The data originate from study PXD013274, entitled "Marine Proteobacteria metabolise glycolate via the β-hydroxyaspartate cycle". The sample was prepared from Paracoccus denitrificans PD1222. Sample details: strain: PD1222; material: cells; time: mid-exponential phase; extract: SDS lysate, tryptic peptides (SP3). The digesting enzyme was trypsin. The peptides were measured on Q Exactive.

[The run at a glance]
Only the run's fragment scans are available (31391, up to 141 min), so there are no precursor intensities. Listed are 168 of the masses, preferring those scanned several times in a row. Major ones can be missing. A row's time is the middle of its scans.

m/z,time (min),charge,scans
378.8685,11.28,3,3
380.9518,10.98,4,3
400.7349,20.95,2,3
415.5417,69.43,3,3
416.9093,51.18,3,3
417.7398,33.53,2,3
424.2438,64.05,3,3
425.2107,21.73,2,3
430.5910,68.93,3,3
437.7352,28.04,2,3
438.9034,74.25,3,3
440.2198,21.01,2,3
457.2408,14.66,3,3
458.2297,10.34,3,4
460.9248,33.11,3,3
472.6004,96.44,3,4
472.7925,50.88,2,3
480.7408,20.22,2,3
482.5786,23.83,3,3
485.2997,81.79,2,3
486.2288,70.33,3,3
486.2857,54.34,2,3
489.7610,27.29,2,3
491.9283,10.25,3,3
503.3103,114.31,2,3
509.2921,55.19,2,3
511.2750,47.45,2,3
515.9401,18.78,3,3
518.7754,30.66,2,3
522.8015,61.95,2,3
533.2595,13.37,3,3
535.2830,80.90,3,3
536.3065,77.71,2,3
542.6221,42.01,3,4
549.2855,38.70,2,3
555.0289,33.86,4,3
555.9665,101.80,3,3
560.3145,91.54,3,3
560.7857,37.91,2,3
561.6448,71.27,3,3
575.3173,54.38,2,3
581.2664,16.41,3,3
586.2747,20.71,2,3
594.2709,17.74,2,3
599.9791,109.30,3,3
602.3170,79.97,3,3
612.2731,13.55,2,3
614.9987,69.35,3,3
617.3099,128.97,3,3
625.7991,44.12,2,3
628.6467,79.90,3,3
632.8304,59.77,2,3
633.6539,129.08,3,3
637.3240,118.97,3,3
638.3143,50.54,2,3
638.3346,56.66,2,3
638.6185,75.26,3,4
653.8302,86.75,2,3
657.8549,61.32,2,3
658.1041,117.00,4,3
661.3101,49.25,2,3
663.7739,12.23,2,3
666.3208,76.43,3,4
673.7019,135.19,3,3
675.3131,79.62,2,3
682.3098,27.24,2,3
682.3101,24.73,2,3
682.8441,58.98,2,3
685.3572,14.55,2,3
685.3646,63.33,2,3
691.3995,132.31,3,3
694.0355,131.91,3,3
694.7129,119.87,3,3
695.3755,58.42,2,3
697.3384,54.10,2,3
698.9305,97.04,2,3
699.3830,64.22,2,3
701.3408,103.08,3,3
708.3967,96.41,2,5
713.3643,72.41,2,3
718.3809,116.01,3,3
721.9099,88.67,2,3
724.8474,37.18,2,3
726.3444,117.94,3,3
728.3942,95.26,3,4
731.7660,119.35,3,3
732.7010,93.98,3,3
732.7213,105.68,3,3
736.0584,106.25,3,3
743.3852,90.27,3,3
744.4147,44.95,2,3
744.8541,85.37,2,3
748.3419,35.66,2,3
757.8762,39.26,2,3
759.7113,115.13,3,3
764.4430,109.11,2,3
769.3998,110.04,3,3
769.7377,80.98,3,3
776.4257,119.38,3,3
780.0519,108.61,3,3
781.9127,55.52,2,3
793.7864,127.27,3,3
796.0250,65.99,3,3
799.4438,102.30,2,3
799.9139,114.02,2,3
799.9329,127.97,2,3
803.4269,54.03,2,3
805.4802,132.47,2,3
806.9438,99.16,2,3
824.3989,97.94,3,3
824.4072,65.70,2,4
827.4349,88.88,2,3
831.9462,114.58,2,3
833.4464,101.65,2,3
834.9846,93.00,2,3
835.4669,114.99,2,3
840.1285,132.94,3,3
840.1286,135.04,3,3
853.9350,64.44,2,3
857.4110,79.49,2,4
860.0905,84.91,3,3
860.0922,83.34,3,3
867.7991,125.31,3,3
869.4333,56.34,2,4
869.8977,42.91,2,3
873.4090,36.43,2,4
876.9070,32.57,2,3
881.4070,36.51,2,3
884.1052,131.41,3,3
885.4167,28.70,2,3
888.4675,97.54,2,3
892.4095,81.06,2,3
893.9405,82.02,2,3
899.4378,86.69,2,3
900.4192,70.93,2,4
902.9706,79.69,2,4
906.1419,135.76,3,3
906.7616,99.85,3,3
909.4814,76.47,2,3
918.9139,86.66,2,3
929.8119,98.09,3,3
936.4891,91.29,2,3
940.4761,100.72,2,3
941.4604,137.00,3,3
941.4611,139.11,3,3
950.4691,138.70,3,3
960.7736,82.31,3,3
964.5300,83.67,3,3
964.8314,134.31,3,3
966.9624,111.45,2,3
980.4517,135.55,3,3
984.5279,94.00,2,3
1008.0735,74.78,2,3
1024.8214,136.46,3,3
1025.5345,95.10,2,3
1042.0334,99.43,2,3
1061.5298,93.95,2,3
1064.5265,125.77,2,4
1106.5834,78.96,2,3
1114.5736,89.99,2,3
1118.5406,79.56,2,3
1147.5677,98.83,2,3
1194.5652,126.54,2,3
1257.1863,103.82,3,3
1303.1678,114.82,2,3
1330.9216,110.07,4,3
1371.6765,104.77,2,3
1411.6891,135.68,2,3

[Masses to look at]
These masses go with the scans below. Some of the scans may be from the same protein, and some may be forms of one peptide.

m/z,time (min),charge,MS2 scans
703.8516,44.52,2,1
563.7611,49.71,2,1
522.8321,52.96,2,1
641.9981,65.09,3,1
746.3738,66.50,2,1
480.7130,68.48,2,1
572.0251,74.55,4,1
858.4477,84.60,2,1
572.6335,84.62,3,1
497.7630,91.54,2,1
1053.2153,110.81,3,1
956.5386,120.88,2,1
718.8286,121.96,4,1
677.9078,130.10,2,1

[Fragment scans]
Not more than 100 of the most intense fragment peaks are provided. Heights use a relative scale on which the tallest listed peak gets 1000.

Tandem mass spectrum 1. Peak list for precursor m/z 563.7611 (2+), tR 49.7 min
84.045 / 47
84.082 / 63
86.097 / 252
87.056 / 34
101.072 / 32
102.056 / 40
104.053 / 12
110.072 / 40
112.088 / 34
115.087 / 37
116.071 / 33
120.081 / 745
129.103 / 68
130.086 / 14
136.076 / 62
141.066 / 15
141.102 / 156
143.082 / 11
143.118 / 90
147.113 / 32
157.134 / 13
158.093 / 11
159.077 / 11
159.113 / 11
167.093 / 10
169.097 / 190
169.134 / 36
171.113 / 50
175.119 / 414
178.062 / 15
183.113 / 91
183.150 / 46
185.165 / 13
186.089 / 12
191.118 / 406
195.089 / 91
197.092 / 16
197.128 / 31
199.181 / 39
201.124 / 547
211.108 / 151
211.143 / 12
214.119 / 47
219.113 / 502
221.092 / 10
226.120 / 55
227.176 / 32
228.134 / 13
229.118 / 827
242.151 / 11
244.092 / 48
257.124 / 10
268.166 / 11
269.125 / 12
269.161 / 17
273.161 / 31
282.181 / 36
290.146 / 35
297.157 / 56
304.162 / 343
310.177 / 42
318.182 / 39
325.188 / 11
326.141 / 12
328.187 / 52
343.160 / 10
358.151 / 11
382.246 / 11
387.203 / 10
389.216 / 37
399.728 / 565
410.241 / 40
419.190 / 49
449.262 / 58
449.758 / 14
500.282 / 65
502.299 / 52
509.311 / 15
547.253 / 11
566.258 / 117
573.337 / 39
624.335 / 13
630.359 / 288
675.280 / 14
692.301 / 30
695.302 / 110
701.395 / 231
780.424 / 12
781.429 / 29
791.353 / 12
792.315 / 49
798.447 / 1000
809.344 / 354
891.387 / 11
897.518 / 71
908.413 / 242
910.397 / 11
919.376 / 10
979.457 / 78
Suggested sequence: FAVNEFDER [99%]
Protein: Transcriptional regulator, GntR family (Pden_4617, A1BAY6)
Fragment annotation: 84.045 imm(E-H2O), 87.056 imm(N), 102.056 imm(E), 112.088 imm(R-NH3), 120.081 imm(F), 158.093 y1-NH3, 175.119 y1, 191.118 a2, 219.113 b2, 304.162 y2, 318.182 b3, 343.160 internal VNE, 419.190 y3, 566.258 y4, 695.302 y5, 792.315 y6-NH3, 809.344 y6, 891.387 y7-NH3, 908.413 y7, 979.457 y8
Another precursor seems to contribute: EVVPAGALVDR (2+, m/z 563.32): 229.118 b2, 290.146 y2, 328.187 b3, 389.216 y3, 502.299 y4, 573.337 y5, 624.335 b7, 630.359 y6, 701.395 y7, 798.447 y8, 897.518 y9

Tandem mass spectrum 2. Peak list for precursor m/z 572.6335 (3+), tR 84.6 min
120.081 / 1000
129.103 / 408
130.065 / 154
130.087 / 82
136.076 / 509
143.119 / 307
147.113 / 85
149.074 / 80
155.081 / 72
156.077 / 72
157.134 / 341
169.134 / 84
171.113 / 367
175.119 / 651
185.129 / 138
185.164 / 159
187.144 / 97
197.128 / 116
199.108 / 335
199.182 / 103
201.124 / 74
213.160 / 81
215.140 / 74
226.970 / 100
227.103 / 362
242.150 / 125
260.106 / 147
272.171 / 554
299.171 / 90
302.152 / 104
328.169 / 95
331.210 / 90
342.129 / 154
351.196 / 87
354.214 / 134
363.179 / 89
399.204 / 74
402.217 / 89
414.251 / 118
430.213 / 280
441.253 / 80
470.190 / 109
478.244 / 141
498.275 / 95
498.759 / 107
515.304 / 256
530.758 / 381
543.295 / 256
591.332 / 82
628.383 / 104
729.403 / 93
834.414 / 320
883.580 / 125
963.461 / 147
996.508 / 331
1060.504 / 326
Suggested sequence: LGAMGLIPEDQIM[Oxidation]GVR [99%]
Protein: DUF2125 domain-containing protein (Pden_2686, A1B5H9)
Fragment annotation: 143.119 a2, 171.113 b2, 175.119 y1, 242.150 b3, 260.106 internal GAM, 302.152 internal MGL, 331.210 y3, 342.129 internal PED, 402.217 a5, 430.213 b5, 470.190 internal PEDQ, 478.244 y4, 498.759 y9-CH4SO²⁺, 515.304 a6, 530.758 y9²⁺, 543.295 b6, 591.332 y5, 834.414 y7, 963.461 y8, 996.508 y9-CH4SO, 1060.504 y9

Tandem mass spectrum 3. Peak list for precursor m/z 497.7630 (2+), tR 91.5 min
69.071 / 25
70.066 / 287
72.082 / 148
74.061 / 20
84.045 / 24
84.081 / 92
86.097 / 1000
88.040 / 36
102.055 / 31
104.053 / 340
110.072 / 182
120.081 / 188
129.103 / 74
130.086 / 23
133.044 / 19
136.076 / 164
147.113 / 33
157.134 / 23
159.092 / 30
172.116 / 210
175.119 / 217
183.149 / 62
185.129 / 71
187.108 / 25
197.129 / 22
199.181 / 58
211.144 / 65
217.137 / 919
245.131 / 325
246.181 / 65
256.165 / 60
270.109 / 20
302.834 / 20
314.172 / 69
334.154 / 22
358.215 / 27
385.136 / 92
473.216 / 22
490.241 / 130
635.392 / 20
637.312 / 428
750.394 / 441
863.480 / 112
Suggested sequence: MLIFWER [99%]
Protein: Sulfotransferase family protein (Pden_0596, A1AZL4)
Fragment annotation: 84.045 imm(E-H2O), 86.097 imm(L/I), 102.055 imm(E), 104.053 imm(M), 120.081 imm(F), 159.092 imm(W), 175.119 y1, 217.137 a2, 245.131 b2, 334.154 internal FW, 358.215 b3, 473.216 y3-NH3, 490.241 y3, 637.312 y4, 750.394 y5, 863.480 y6

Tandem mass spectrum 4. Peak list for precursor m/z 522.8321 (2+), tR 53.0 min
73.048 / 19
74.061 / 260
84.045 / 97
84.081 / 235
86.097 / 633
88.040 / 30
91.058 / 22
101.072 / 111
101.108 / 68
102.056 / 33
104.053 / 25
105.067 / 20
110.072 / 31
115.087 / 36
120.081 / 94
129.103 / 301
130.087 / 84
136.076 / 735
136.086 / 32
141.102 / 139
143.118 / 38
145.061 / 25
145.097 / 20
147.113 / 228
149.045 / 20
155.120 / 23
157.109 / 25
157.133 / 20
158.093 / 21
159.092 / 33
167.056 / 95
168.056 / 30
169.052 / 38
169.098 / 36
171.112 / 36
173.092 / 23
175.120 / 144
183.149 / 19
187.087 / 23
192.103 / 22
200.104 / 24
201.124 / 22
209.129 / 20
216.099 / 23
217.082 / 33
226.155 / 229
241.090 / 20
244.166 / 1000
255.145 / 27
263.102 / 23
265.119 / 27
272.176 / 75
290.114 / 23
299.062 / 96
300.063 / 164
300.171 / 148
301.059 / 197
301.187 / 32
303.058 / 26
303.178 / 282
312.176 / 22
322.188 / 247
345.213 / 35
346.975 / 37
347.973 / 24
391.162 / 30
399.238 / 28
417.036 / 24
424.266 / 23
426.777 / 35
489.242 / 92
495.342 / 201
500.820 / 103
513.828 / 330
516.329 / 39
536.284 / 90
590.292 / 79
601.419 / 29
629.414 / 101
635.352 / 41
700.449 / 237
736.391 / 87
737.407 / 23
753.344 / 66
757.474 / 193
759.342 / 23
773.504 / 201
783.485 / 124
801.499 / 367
Suggested sequence: RLVFLATPK [99%]
Protein: Sulfotransferase family protein (Pden_0596, A1AZL4)
Fragment annotation: 74.061 imm(T), 84.081 imm(K-NH3), 86.097 imm(L/I), 101.108 imm(K), 120.081 imm(F), 129.103 y1-H2O, 130.087 y1-NH3, 147.113 y1, 226.155 y2-H2O, 244.166 y2, 345.213 y3, 513.828 parent-H2O²⁺, 516.329 b4, 601.419 a5, 629.414 b5, 700.449 b6, 773.504 a7, 783.485 b7-H2O, 801.499 b7

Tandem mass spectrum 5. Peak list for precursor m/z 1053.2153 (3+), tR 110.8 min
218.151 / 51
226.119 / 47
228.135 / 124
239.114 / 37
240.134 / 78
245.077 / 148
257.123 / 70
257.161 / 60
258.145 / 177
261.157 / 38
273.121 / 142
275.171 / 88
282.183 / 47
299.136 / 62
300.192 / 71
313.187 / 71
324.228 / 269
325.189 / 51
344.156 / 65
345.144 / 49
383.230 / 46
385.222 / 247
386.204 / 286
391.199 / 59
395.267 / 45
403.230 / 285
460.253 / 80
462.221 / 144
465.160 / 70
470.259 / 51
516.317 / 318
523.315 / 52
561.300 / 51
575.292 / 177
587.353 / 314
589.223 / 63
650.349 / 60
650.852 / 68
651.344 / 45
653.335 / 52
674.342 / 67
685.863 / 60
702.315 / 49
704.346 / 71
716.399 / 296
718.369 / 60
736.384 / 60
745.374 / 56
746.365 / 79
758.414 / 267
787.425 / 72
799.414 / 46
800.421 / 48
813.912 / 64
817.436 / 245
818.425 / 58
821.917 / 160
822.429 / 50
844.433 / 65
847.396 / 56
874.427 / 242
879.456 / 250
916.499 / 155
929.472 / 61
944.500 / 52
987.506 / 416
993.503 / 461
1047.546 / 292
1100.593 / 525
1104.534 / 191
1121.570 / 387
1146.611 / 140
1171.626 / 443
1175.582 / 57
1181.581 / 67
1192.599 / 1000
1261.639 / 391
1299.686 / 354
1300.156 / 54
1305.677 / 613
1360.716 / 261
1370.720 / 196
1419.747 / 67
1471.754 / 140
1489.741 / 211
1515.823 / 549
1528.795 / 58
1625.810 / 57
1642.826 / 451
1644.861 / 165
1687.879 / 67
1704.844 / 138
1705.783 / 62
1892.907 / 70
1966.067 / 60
Suggested sequence: LNYAFHQLLAQATGNPLLAQNYEALQQK [99%]
Protein: Transcriptional regulator, GntR family (Pden_4617, A1BAY6)
Fragment annotation: 228.135 b2, 257.123 internal QQ, 257.161 y2-H2O, 258.145 y2-NH3, 273.121 internal TGN, 275.171 y2, 313.187 internal LAQ, 324.228 internal PLL, 325.189 internal NPL, 344.156 internal ATGN, 385.222 y3-H2O, 386.204 y3-NH3, 391.199 b3, 395.267 internal PLLA, 403.230 y3, 516.317 y4, 587.353 y5, 650.349 b11²⁺, 650.852 b11²⁺+i, 653.335 y11²⁺, 685.863 b12²⁺, 716.399 y6, 718.369 a6, 736.384 b13²⁺, 746.365 b6, 758.414 y13²⁺, 821.917 b15²⁺, 874.427 b7, 879.456 y7, 987.506 b8, 993.503 y8, 1047.546 parent-NH3³⁺, 1100.593 b9, 1104.534 y9-NH3, 1121.570 y9, 1171.626 b10, 1175.582 y10-NH3, 1192.599 y10, 1299.686 b11, 1305.677 y11, 1370.720 b12, 1471.754 b13, 1515.823 y13, 1528.795 b14, 1625.810 b15-NH3, 1642.826 b15, 1966.067 b18

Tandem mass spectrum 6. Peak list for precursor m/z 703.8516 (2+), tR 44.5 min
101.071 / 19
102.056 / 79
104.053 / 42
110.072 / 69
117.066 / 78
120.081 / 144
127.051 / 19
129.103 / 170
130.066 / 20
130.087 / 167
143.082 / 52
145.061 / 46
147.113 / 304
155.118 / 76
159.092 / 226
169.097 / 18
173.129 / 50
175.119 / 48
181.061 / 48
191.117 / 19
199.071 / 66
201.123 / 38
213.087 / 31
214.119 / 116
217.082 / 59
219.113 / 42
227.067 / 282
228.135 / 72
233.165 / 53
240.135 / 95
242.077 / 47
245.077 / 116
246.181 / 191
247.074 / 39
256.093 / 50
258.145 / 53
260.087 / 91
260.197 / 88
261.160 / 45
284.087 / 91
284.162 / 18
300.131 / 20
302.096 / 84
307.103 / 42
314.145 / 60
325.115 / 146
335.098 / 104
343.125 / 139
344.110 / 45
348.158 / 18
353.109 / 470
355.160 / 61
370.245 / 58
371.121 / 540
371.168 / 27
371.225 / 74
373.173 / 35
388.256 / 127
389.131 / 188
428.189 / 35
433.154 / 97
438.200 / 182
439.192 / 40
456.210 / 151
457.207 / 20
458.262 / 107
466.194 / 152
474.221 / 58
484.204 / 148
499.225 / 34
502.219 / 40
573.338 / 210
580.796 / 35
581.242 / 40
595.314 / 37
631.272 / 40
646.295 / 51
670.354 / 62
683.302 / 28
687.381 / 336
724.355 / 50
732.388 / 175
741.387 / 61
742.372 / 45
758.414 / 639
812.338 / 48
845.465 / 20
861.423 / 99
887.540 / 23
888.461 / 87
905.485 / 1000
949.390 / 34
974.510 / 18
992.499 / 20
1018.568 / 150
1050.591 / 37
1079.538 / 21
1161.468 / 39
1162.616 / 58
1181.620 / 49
Suggested sequence: EDGSIFANGQQIK [99%]
Protein: DUF2125 domain-containing protein (Pden_2686, A1B5H9)
Fragment annotation: 101.071 imm(Q), 102.056 a1, 117.066 internal GS-CO, 120.081 imm(F), 127.051 internal GS-H2O, 129.103 y1-H2O, 130.087 y1-NH3, 145.061 internal GS, 147.113 y1, 173.129 internal SI-CO, 191.117 internal FA-CO, 201.123 internal SI, 217.082 a2, 219.113 internal FA, 227.067 b2-H2O, 233.165 internal IF-CO, 240.135 internal GSI-H2O, 242.077 internal DGS-H2O, 245.077 b2, 258.145 internal GSI, 260.087 internal DGS, 260.197 y2, 261.160 internal IF, 284.087 b3-H2O, 300.131 internal NGQ, 302.096 b3, 314.145 internal GQQ, 370.245 y3-H2O, 371.121 b4-H2O, 371.168 internal ANGQ, 373.173 internal DGSI, 388.256 y3, 389.131 b4, 428.189 internal NGQQ, 474.221 a5, 484.204 b5-H2O, 502.219 b5, 573.338 y5, 631.272 b6-H2O, 670.354 y6-NH3, 687.381 y6, 741.387 y7-NH3, 758.414 y7, 888.461 y8-NH3, 905.485 y8, 1018.568 y9, 1162.616 y11

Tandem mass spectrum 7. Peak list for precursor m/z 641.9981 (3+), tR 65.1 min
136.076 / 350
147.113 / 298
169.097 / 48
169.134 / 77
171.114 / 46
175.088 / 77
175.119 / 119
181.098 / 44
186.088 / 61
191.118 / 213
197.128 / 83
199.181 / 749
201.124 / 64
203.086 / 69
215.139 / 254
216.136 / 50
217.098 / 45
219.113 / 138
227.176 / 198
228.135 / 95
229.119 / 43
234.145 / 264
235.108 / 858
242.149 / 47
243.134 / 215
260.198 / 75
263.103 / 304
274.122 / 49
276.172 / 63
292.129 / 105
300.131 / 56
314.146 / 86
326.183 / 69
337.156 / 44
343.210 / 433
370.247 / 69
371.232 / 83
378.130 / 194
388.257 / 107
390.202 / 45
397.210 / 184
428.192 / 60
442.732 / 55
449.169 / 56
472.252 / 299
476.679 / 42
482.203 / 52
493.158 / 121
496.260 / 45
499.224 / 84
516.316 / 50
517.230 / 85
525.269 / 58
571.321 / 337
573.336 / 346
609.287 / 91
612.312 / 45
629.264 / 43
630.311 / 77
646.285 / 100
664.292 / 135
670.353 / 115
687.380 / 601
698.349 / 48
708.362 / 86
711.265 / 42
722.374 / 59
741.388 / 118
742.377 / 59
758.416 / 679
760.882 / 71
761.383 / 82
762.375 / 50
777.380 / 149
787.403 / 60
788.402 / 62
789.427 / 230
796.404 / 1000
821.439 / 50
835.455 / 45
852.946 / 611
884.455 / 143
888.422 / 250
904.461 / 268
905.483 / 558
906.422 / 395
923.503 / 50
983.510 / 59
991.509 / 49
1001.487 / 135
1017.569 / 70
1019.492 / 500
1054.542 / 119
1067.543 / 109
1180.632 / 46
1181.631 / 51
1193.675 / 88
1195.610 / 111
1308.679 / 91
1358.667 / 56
Relative to scan 6, the neutral mass is about 517.28 Da heavier. Shared peaks include scan 6's y1, y2, y3, y5, y6, y7 and y8. Moved by the same mass: scan 6's b2 to 762.375 (b6 here), b4 to 906.422 (b8 here), b5 to 1019.492 (b9 here).
Suggested sequence: LEFKEDGSIFANGQQIK [99%]
Protein: DUF2125 domain-containing protein (Pden_2686, A1B5H9)
Fragment annotation: 147.113 y1, 215.139 a2, 243.134 b2, 260.198 y2, 300.131 internal NGQ, 314.146 internal GQQ, 370.247 y3-H2O, 371.232 y3-NH3, 388.257 y3, 390.202 b3, 428.192 internal NGQQ, 516.316 y4, 573.336 y5, 630.311 b5-NH3, 670.353 y6-NH3, 687.380 y6, 741.388 y7-NH3, 758.416 y7, 762.375 b6, 888.422 b8-H2O, 905.483 y8, 906.422 b8, 991.509 a9, 1001.487 b9-H2O, 1019.492 b9
Another precursor seems to contribute: DFDDFAVEPAR (2+, m/z 641.29): 175.119 y1, 263.103 b2, 343.210 y3, 378.130 b3, 472.252 y4, 493.158 b4, 571.321 y5, 711.265 b6, 789.427 y7

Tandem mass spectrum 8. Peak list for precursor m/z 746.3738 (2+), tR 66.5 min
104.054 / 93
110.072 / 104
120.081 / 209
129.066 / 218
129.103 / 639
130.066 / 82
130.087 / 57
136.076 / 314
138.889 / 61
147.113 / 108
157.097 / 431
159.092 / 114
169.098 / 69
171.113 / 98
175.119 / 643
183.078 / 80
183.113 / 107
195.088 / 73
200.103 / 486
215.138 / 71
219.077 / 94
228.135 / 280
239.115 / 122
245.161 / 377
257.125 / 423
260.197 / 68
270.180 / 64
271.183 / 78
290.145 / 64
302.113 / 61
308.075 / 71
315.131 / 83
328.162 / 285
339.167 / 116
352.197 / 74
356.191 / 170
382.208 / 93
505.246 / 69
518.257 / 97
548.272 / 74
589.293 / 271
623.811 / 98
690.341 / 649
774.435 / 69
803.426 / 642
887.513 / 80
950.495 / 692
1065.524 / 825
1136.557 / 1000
Suggested sequence: VGAQADFLTAEVDR [99%]
Protein: Sulfotransferase family protein (Pden_0596, A1AZL4)
Fragment annotation: 120.081 imm(F), 129.066 internal GA, 129.103 a2, 157.097 b2, 175.119 y1, 200.103 internal AQ, 215.138 internal LT, 228.135 b3, 257.125 internal GAQ, 290.145 y2, 315.131 internal QAD, 328.162 internal GAQA, 339.167 b4-NH3, 356.191 b4, 518.257 y4, 589.293 y5, 623.811 y11-H2O²⁺, 690.341 y6, 803.426 y7, 950.495 y8, 1065.524 y9, 1136.557 y10

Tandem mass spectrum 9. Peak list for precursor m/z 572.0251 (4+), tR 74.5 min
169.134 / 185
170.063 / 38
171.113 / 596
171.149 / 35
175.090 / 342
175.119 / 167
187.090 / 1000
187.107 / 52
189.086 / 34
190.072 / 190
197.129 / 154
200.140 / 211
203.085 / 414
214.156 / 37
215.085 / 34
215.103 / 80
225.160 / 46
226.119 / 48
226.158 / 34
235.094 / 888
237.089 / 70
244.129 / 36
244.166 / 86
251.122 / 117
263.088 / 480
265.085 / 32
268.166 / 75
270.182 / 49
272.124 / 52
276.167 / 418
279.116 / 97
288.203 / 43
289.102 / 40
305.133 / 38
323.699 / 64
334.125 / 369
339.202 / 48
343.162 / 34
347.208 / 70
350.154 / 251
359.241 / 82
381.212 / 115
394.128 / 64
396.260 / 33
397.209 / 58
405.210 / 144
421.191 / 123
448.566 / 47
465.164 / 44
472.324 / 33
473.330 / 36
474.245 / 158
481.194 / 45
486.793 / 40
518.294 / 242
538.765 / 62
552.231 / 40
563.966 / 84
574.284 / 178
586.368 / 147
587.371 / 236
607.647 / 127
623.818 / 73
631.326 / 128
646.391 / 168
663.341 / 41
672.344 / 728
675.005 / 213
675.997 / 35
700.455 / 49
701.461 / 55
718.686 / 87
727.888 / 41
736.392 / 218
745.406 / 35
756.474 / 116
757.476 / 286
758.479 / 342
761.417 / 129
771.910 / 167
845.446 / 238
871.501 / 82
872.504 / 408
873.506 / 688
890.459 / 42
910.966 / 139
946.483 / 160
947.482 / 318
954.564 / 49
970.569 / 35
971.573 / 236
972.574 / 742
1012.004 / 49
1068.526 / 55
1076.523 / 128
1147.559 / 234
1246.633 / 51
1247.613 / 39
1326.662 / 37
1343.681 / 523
Suggested sequence: MMMAMFAKPVAEGEDKLETR [99%]
Protein: DUF2125 domain-containing protein (Pden_2686, A1B5H9)
Fragment annotation: 169.134 internal PV-CO, 171.113 internal VA, 175.090 internal MA-CO, 175.119 y1, 197.129 internal PV, 200.140 internal AK, 203.085 internal MA, 226.158 internal KP, 235.094 a2, 244.129 internal DK, 251.122 internal MF-CO, 263.088 b2, 268.166 internal PVA, 276.167 y2, 279.116 internal MF, 323.699 y5²⁺, 334.125 internal MMA, 347.208 internal FAK, 350.154 internal AMF, 381.212 y6²⁺, 394.128 b3, 396.260 internal AKPV, 397.209 internal PVAE, 405.210 y3, 421.191 internal AMFA, 448.566 y12³⁺, 465.164 b4, 474.245 y8²⁺, 481.194 internal MAMF, 518.294 y4, 538.765 y9²⁺, 563.966 y15³⁺, 574.284 y10²⁺, 607.647 y16³⁺, 623.818 y11²⁺, 631.326 y17³⁺, 646.391 y5, 663.341 y12-H2O²⁺, 672.344 y12²⁺, 675.005 y18³⁺, 718.686 y19³⁺, 736.392 y13²⁺, 761.417 y6, 771.910 y14²⁺, 845.446 y15²⁺, 890.459 y7, 910.966 y16²⁺, 946.483 y17²⁺, 947.482 y8, 1012.004 y18²⁺, 1068.526 y19-H2O²⁺, 1076.523 y9, 1147.559 y10, 1246.633 y11, 1326.662 y12-NH3, 1343.681 y12

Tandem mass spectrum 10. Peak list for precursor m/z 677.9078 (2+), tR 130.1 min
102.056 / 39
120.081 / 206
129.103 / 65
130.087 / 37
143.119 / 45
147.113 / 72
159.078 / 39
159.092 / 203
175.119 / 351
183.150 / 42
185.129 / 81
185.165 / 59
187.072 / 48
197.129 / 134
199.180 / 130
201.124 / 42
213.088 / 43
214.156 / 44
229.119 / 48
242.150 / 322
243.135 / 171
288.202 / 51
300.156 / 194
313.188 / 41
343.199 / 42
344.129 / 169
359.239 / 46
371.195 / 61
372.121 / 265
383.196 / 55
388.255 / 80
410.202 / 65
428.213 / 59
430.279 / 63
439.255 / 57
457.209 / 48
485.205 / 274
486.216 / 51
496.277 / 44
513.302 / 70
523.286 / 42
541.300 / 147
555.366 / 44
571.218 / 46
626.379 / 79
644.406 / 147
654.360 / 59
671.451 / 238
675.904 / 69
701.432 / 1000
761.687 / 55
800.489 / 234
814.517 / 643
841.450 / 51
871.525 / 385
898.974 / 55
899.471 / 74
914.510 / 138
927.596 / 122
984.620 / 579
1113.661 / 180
Suggested sequence: GALEGLIGTLAALR [99%]
Protein: Transcriptional regulator, GntR family (Pden_4617, A1BAY6)
Fragment annotation: 102.056 imm(E), 159.078 internal GT, 175.119 y1, 185.129 internal AL, 187.072 internal EG, 214.156 a3, 242.150 b3, 243.135 internal LE, 288.202 y2, 300.156 internal LEG, 343.199 a4, 359.239 y3, 371.195 b4, 410.202 b5-H2O, 428.213 b5, 430.279 y4, 513.302 a6, 523.286 b6-H2O, 541.300 b6, 644.406 y6, 701.432 y7, 814.517 y8, 927.596 y9, 984.620 y10, 1113.661 y11

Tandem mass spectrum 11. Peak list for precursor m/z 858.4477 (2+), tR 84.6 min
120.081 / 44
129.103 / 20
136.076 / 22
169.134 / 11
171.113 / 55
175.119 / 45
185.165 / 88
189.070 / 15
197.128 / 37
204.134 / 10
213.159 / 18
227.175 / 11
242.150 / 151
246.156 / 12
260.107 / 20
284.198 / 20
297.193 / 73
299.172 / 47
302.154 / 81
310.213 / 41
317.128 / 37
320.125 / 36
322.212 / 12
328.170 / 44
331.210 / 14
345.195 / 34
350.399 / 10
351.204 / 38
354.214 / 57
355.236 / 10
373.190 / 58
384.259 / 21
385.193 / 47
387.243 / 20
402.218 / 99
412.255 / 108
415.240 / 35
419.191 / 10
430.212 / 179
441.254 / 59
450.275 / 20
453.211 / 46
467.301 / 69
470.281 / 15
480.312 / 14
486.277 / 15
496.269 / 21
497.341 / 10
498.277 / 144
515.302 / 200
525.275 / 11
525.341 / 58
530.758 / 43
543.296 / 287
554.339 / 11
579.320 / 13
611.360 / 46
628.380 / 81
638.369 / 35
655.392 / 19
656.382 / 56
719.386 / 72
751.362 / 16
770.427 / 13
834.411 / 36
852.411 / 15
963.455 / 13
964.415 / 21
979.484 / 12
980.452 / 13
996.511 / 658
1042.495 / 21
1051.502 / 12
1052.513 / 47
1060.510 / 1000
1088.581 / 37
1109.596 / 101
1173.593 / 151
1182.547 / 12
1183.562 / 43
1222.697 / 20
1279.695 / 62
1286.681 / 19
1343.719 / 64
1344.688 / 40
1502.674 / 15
The same neutral mass as scan 2, in a different charge state and at about the same time. The peaks in common include scan 2's b5, b6, y1, y3, y7, y8, y9 and y9²⁺.
Suggested sequence: LGAMGLIPEDQIM[Oxidation]GVR [99%]
Protein: DUF2125 domain-containing protein (Pden_2686, A1B5H9)
Fragment annotation: 171.113 b2, 175.119 y1, 189.070 internal MG, 227.175 internal LI, 242.150 b3, 260.107 internal GAM, 284.198 internal GLI, 302.154 internal MGL, 317.128 internal GAMG, 331.210 y3, 345.195 a4, 373.190 b4, 402.218 a5, 415.240 internal MGLI, 430.212 b5, 515.302 a6, 530.758 y9²⁺, 543.296 b6, 638.369 b7-H2O, 655.392 y6-CH4SO, 656.382 b7, 719.386 y6, 834.411 y7, 963.455 y8, 979.484 b10-H2O, 996.511 y9-CH4SO, 1042.495 y9-H2O, 1060.510 y9, 1109.596 y10-CH4SO, 1173.593 y10, 1279.695 y12-CH4SO, 1286.681 y11
Another precursor seems to contribute: VIDGFMAQTGDVEFGK (2+, m/z 857.41): 204.134 y2, 213.159 b2, 351.204 y3, 751.362 y7, 852.411 y8, 1051.502 y10, 1182.547 y11

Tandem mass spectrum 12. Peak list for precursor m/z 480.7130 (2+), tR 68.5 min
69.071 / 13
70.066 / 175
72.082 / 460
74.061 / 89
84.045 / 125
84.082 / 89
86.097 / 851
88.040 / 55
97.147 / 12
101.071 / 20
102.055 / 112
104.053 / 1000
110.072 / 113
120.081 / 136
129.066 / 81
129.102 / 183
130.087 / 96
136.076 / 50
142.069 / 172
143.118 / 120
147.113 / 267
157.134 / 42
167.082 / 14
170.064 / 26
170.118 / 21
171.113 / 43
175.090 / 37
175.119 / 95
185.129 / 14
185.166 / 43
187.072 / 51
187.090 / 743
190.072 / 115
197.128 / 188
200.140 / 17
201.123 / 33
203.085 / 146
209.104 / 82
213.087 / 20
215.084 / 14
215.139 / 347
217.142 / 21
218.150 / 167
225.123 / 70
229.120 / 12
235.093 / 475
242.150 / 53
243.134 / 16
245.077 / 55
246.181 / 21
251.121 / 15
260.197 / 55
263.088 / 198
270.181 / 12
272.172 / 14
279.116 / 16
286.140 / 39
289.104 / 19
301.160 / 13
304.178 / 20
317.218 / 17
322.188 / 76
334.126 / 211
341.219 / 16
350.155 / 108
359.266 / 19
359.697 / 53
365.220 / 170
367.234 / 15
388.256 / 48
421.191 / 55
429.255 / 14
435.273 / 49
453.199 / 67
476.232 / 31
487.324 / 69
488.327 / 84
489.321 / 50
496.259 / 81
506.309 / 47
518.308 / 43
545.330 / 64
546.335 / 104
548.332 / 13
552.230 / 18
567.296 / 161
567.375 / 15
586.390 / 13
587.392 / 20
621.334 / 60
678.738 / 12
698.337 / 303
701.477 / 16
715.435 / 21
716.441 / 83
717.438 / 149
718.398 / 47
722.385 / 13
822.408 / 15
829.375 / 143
Suggested sequence: MMMAMFAK [99%]
Protein: DUF2125 domain-containing protein (Pden_2686, A1B5H9)
Fragment annotation: 84.082 imm(K-NH3), 104.053 imm(M), 120.081 imm(F), 129.102 y1-H2O, 130.087 y1-NH3, 147.113 y1, 200.140 y2-H2O, 201.123 y2-NH3, 218.150 y2, 235.093 a2, 245.077 b2-H2O, 263.088 b2, 334.126 internal MMA, 350.155 internal AMF, 365.220 y3, 421.191 internal AMFA, 496.259 y4, 567.296 y5, 698.337 y6, 829.375 y7

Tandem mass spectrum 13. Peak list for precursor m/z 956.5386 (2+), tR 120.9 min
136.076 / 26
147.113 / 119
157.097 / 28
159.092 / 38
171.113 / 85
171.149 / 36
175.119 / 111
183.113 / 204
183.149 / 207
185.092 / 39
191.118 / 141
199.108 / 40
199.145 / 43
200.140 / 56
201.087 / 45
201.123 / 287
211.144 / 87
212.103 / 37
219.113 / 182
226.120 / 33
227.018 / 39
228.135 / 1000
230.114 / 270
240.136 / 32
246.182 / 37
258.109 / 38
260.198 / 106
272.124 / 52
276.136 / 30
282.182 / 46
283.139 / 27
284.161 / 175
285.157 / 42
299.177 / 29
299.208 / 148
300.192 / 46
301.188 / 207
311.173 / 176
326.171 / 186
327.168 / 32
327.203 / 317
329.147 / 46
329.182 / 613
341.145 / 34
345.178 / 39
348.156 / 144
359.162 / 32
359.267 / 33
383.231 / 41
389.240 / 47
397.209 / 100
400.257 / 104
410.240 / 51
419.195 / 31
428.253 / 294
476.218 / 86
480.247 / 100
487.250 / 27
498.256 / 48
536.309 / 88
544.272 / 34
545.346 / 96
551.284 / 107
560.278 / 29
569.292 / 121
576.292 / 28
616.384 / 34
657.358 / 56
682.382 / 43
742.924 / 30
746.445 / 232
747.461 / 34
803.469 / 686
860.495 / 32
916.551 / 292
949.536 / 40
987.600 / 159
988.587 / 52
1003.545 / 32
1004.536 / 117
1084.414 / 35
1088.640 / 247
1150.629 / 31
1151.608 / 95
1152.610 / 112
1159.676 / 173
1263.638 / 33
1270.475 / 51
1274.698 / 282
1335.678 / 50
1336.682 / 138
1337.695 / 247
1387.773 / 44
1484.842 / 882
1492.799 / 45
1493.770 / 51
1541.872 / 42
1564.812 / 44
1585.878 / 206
Suggested sequence: GAVVTPIDATAIGPIFELK [90%]
Protein: Transcriptional regulator, GntR family (Pden_4617, A1BAY6)
Fragment annotation: 147.113 y1, 171.113 internal AV, 171.149 internal VV-CO, 183.113 internal VT-H2O, 183.149 internal PI-CO, 199.108 internal TP, 199.145 internal VV, 200.140 a3, 201.123 internal VT, 211.144 internal PI, 228.135 b3, 260.198 y2, 282.182 internal VVT-H2O, 299.208 a4, 300.192 internal VVT, 326.171 internal PID, 327.203 b4, 389.240 y3, 397.209 internal PIDA, 400.257 a5, 410.240 b5-H2O, 428.253 b5, 498.256 internal PIDAT, 536.309 y4, 569.292 internal PIDATA, 742.924 y14²⁺, 746.445 y6, 803.469 y7, 916.551 y8, 1088.640 y10, 1159.676 y11, 1274.698 y12, 1387.773 y13, 1484.842 y14, 1585.878 y15
Another precursor seems to contribute: FAEAGVGQFGSGWAWLVK (2+, m/z 955.48): 219.113 b2, 246.182 y2, 348.156 b3, 359.267 y3, 419.195 b4, 476.218 b5, 545.346 y4, 616.384 y5, 1335.678 y12

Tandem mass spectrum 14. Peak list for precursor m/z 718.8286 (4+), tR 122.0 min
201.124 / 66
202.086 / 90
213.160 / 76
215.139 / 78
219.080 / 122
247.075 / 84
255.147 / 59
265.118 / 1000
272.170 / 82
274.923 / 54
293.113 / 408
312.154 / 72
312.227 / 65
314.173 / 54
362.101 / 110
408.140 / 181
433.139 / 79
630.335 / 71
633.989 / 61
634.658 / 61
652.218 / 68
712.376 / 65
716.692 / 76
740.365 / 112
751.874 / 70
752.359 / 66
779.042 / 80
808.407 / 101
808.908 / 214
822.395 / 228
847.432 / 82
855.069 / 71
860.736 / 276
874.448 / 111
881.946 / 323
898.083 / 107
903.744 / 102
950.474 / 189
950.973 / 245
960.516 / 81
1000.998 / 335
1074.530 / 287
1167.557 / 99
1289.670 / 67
Suggested sequence: YEDMDAFTHFLEDRLDC[Carbamidomethyl]EISLPR [99%]
Protein: Sulfotransferase family protein (Pden_0596, A1AZL4)
Fragment annotation: 201.124 internal IS, 219.080 internal DM-CO, 247.075 internal DM, 255.147 y2-NH3, 265.118 a2, 272.170 y2, 293.113 b2, 362.101 internal DMD, 408.140 b3, 433.139 internal DMDA, 633.989 y15³⁺, 716.692 y17³⁺, 740.365 y18³⁺, 751.874 y12²⁺, 808.407 y13²⁺, 822.395 y20³⁺, 860.736 y21³⁺, 874.448 y7, 881.946 y14²⁺, 903.744 y22³⁺, 950.474 y15²⁺, 950.973 y15²⁺+i, 1000.998 y16²⁺, 1074.530 y17²⁺, 1167.557 y19²⁺

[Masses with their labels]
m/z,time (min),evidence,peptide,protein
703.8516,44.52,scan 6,EDGSIFANGQQIK,DUF2125 domain-containing protein (A1B5H9)
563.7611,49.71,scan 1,FAVNEFDER,"Transcriptional regulator, GntR family (A1BAY6)"
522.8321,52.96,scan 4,RLVFLATPK,Sulfotransferase family protein (A1AZL4)
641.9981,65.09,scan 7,LEFKEDGSIFANGQQIK,DUF2125 domain-containing protein (A1B5H9)
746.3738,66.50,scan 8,VGAQADFLTAEVDR,Sulfotransferase family protein (A1AZL4)
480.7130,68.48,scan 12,MMMAMFAK,DUF2125 domain-containing protein (A1B5H9)
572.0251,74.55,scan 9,MMMAMFAKPVAEGEDKLETR,DUF2125 domain-containing protein (A1B5H9)
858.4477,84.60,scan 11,LGAMGLIPEDQIM[Oxidation]GVR,DUF2125 domain-containing protein (A1B5H9)
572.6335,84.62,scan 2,LGAMGLIPEDQIM[Oxidation]GVR,DUF2125 domain-containing protein (A1B5H9)
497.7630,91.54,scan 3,MLIFWER,Sulfotransferase family protein (A1AZL4)
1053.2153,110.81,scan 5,LNYAFHQLLAQATGNPLLAQNYEALQQK,"Transcriptional regulator, GntR family (A1BAY6)"
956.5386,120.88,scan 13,GAVVTPIDATAIGPIFELK,"Transcriptional regulator, GntR family (A1BAY6)"
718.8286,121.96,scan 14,YEDMDAFTHFLEDRLDC[Carbamidomethyl]EISLPR,Sulfotransferase family protein (A1AZL4)
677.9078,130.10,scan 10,GALEGLIGTLAALR,"Transcriptional regulator, GntR family (A1BAY6)"

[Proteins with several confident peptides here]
- Scans 1, 5, 10 and 13: 4 peptides of Transcriptional regulator, GntR family (Pden_4617, A1BAY6). These scans cover residues 77-109, 140-167 and 173-181 of its 239 residues.
- Scans 2, 6, 7, 9, 11 and 12: 5 peptides of DUF2125 domain-containing protein (Pden_2686, A1B5H9). These scans cover residues 464-516 of its 516 residues.
- Scans 3, 4, 8 and 14: 4 peptides of Sulfotransferase family protein (Pden_0596, A1AZL4). These scans cover residues 1-16, 119-132 and 139-161 of its 194 residues.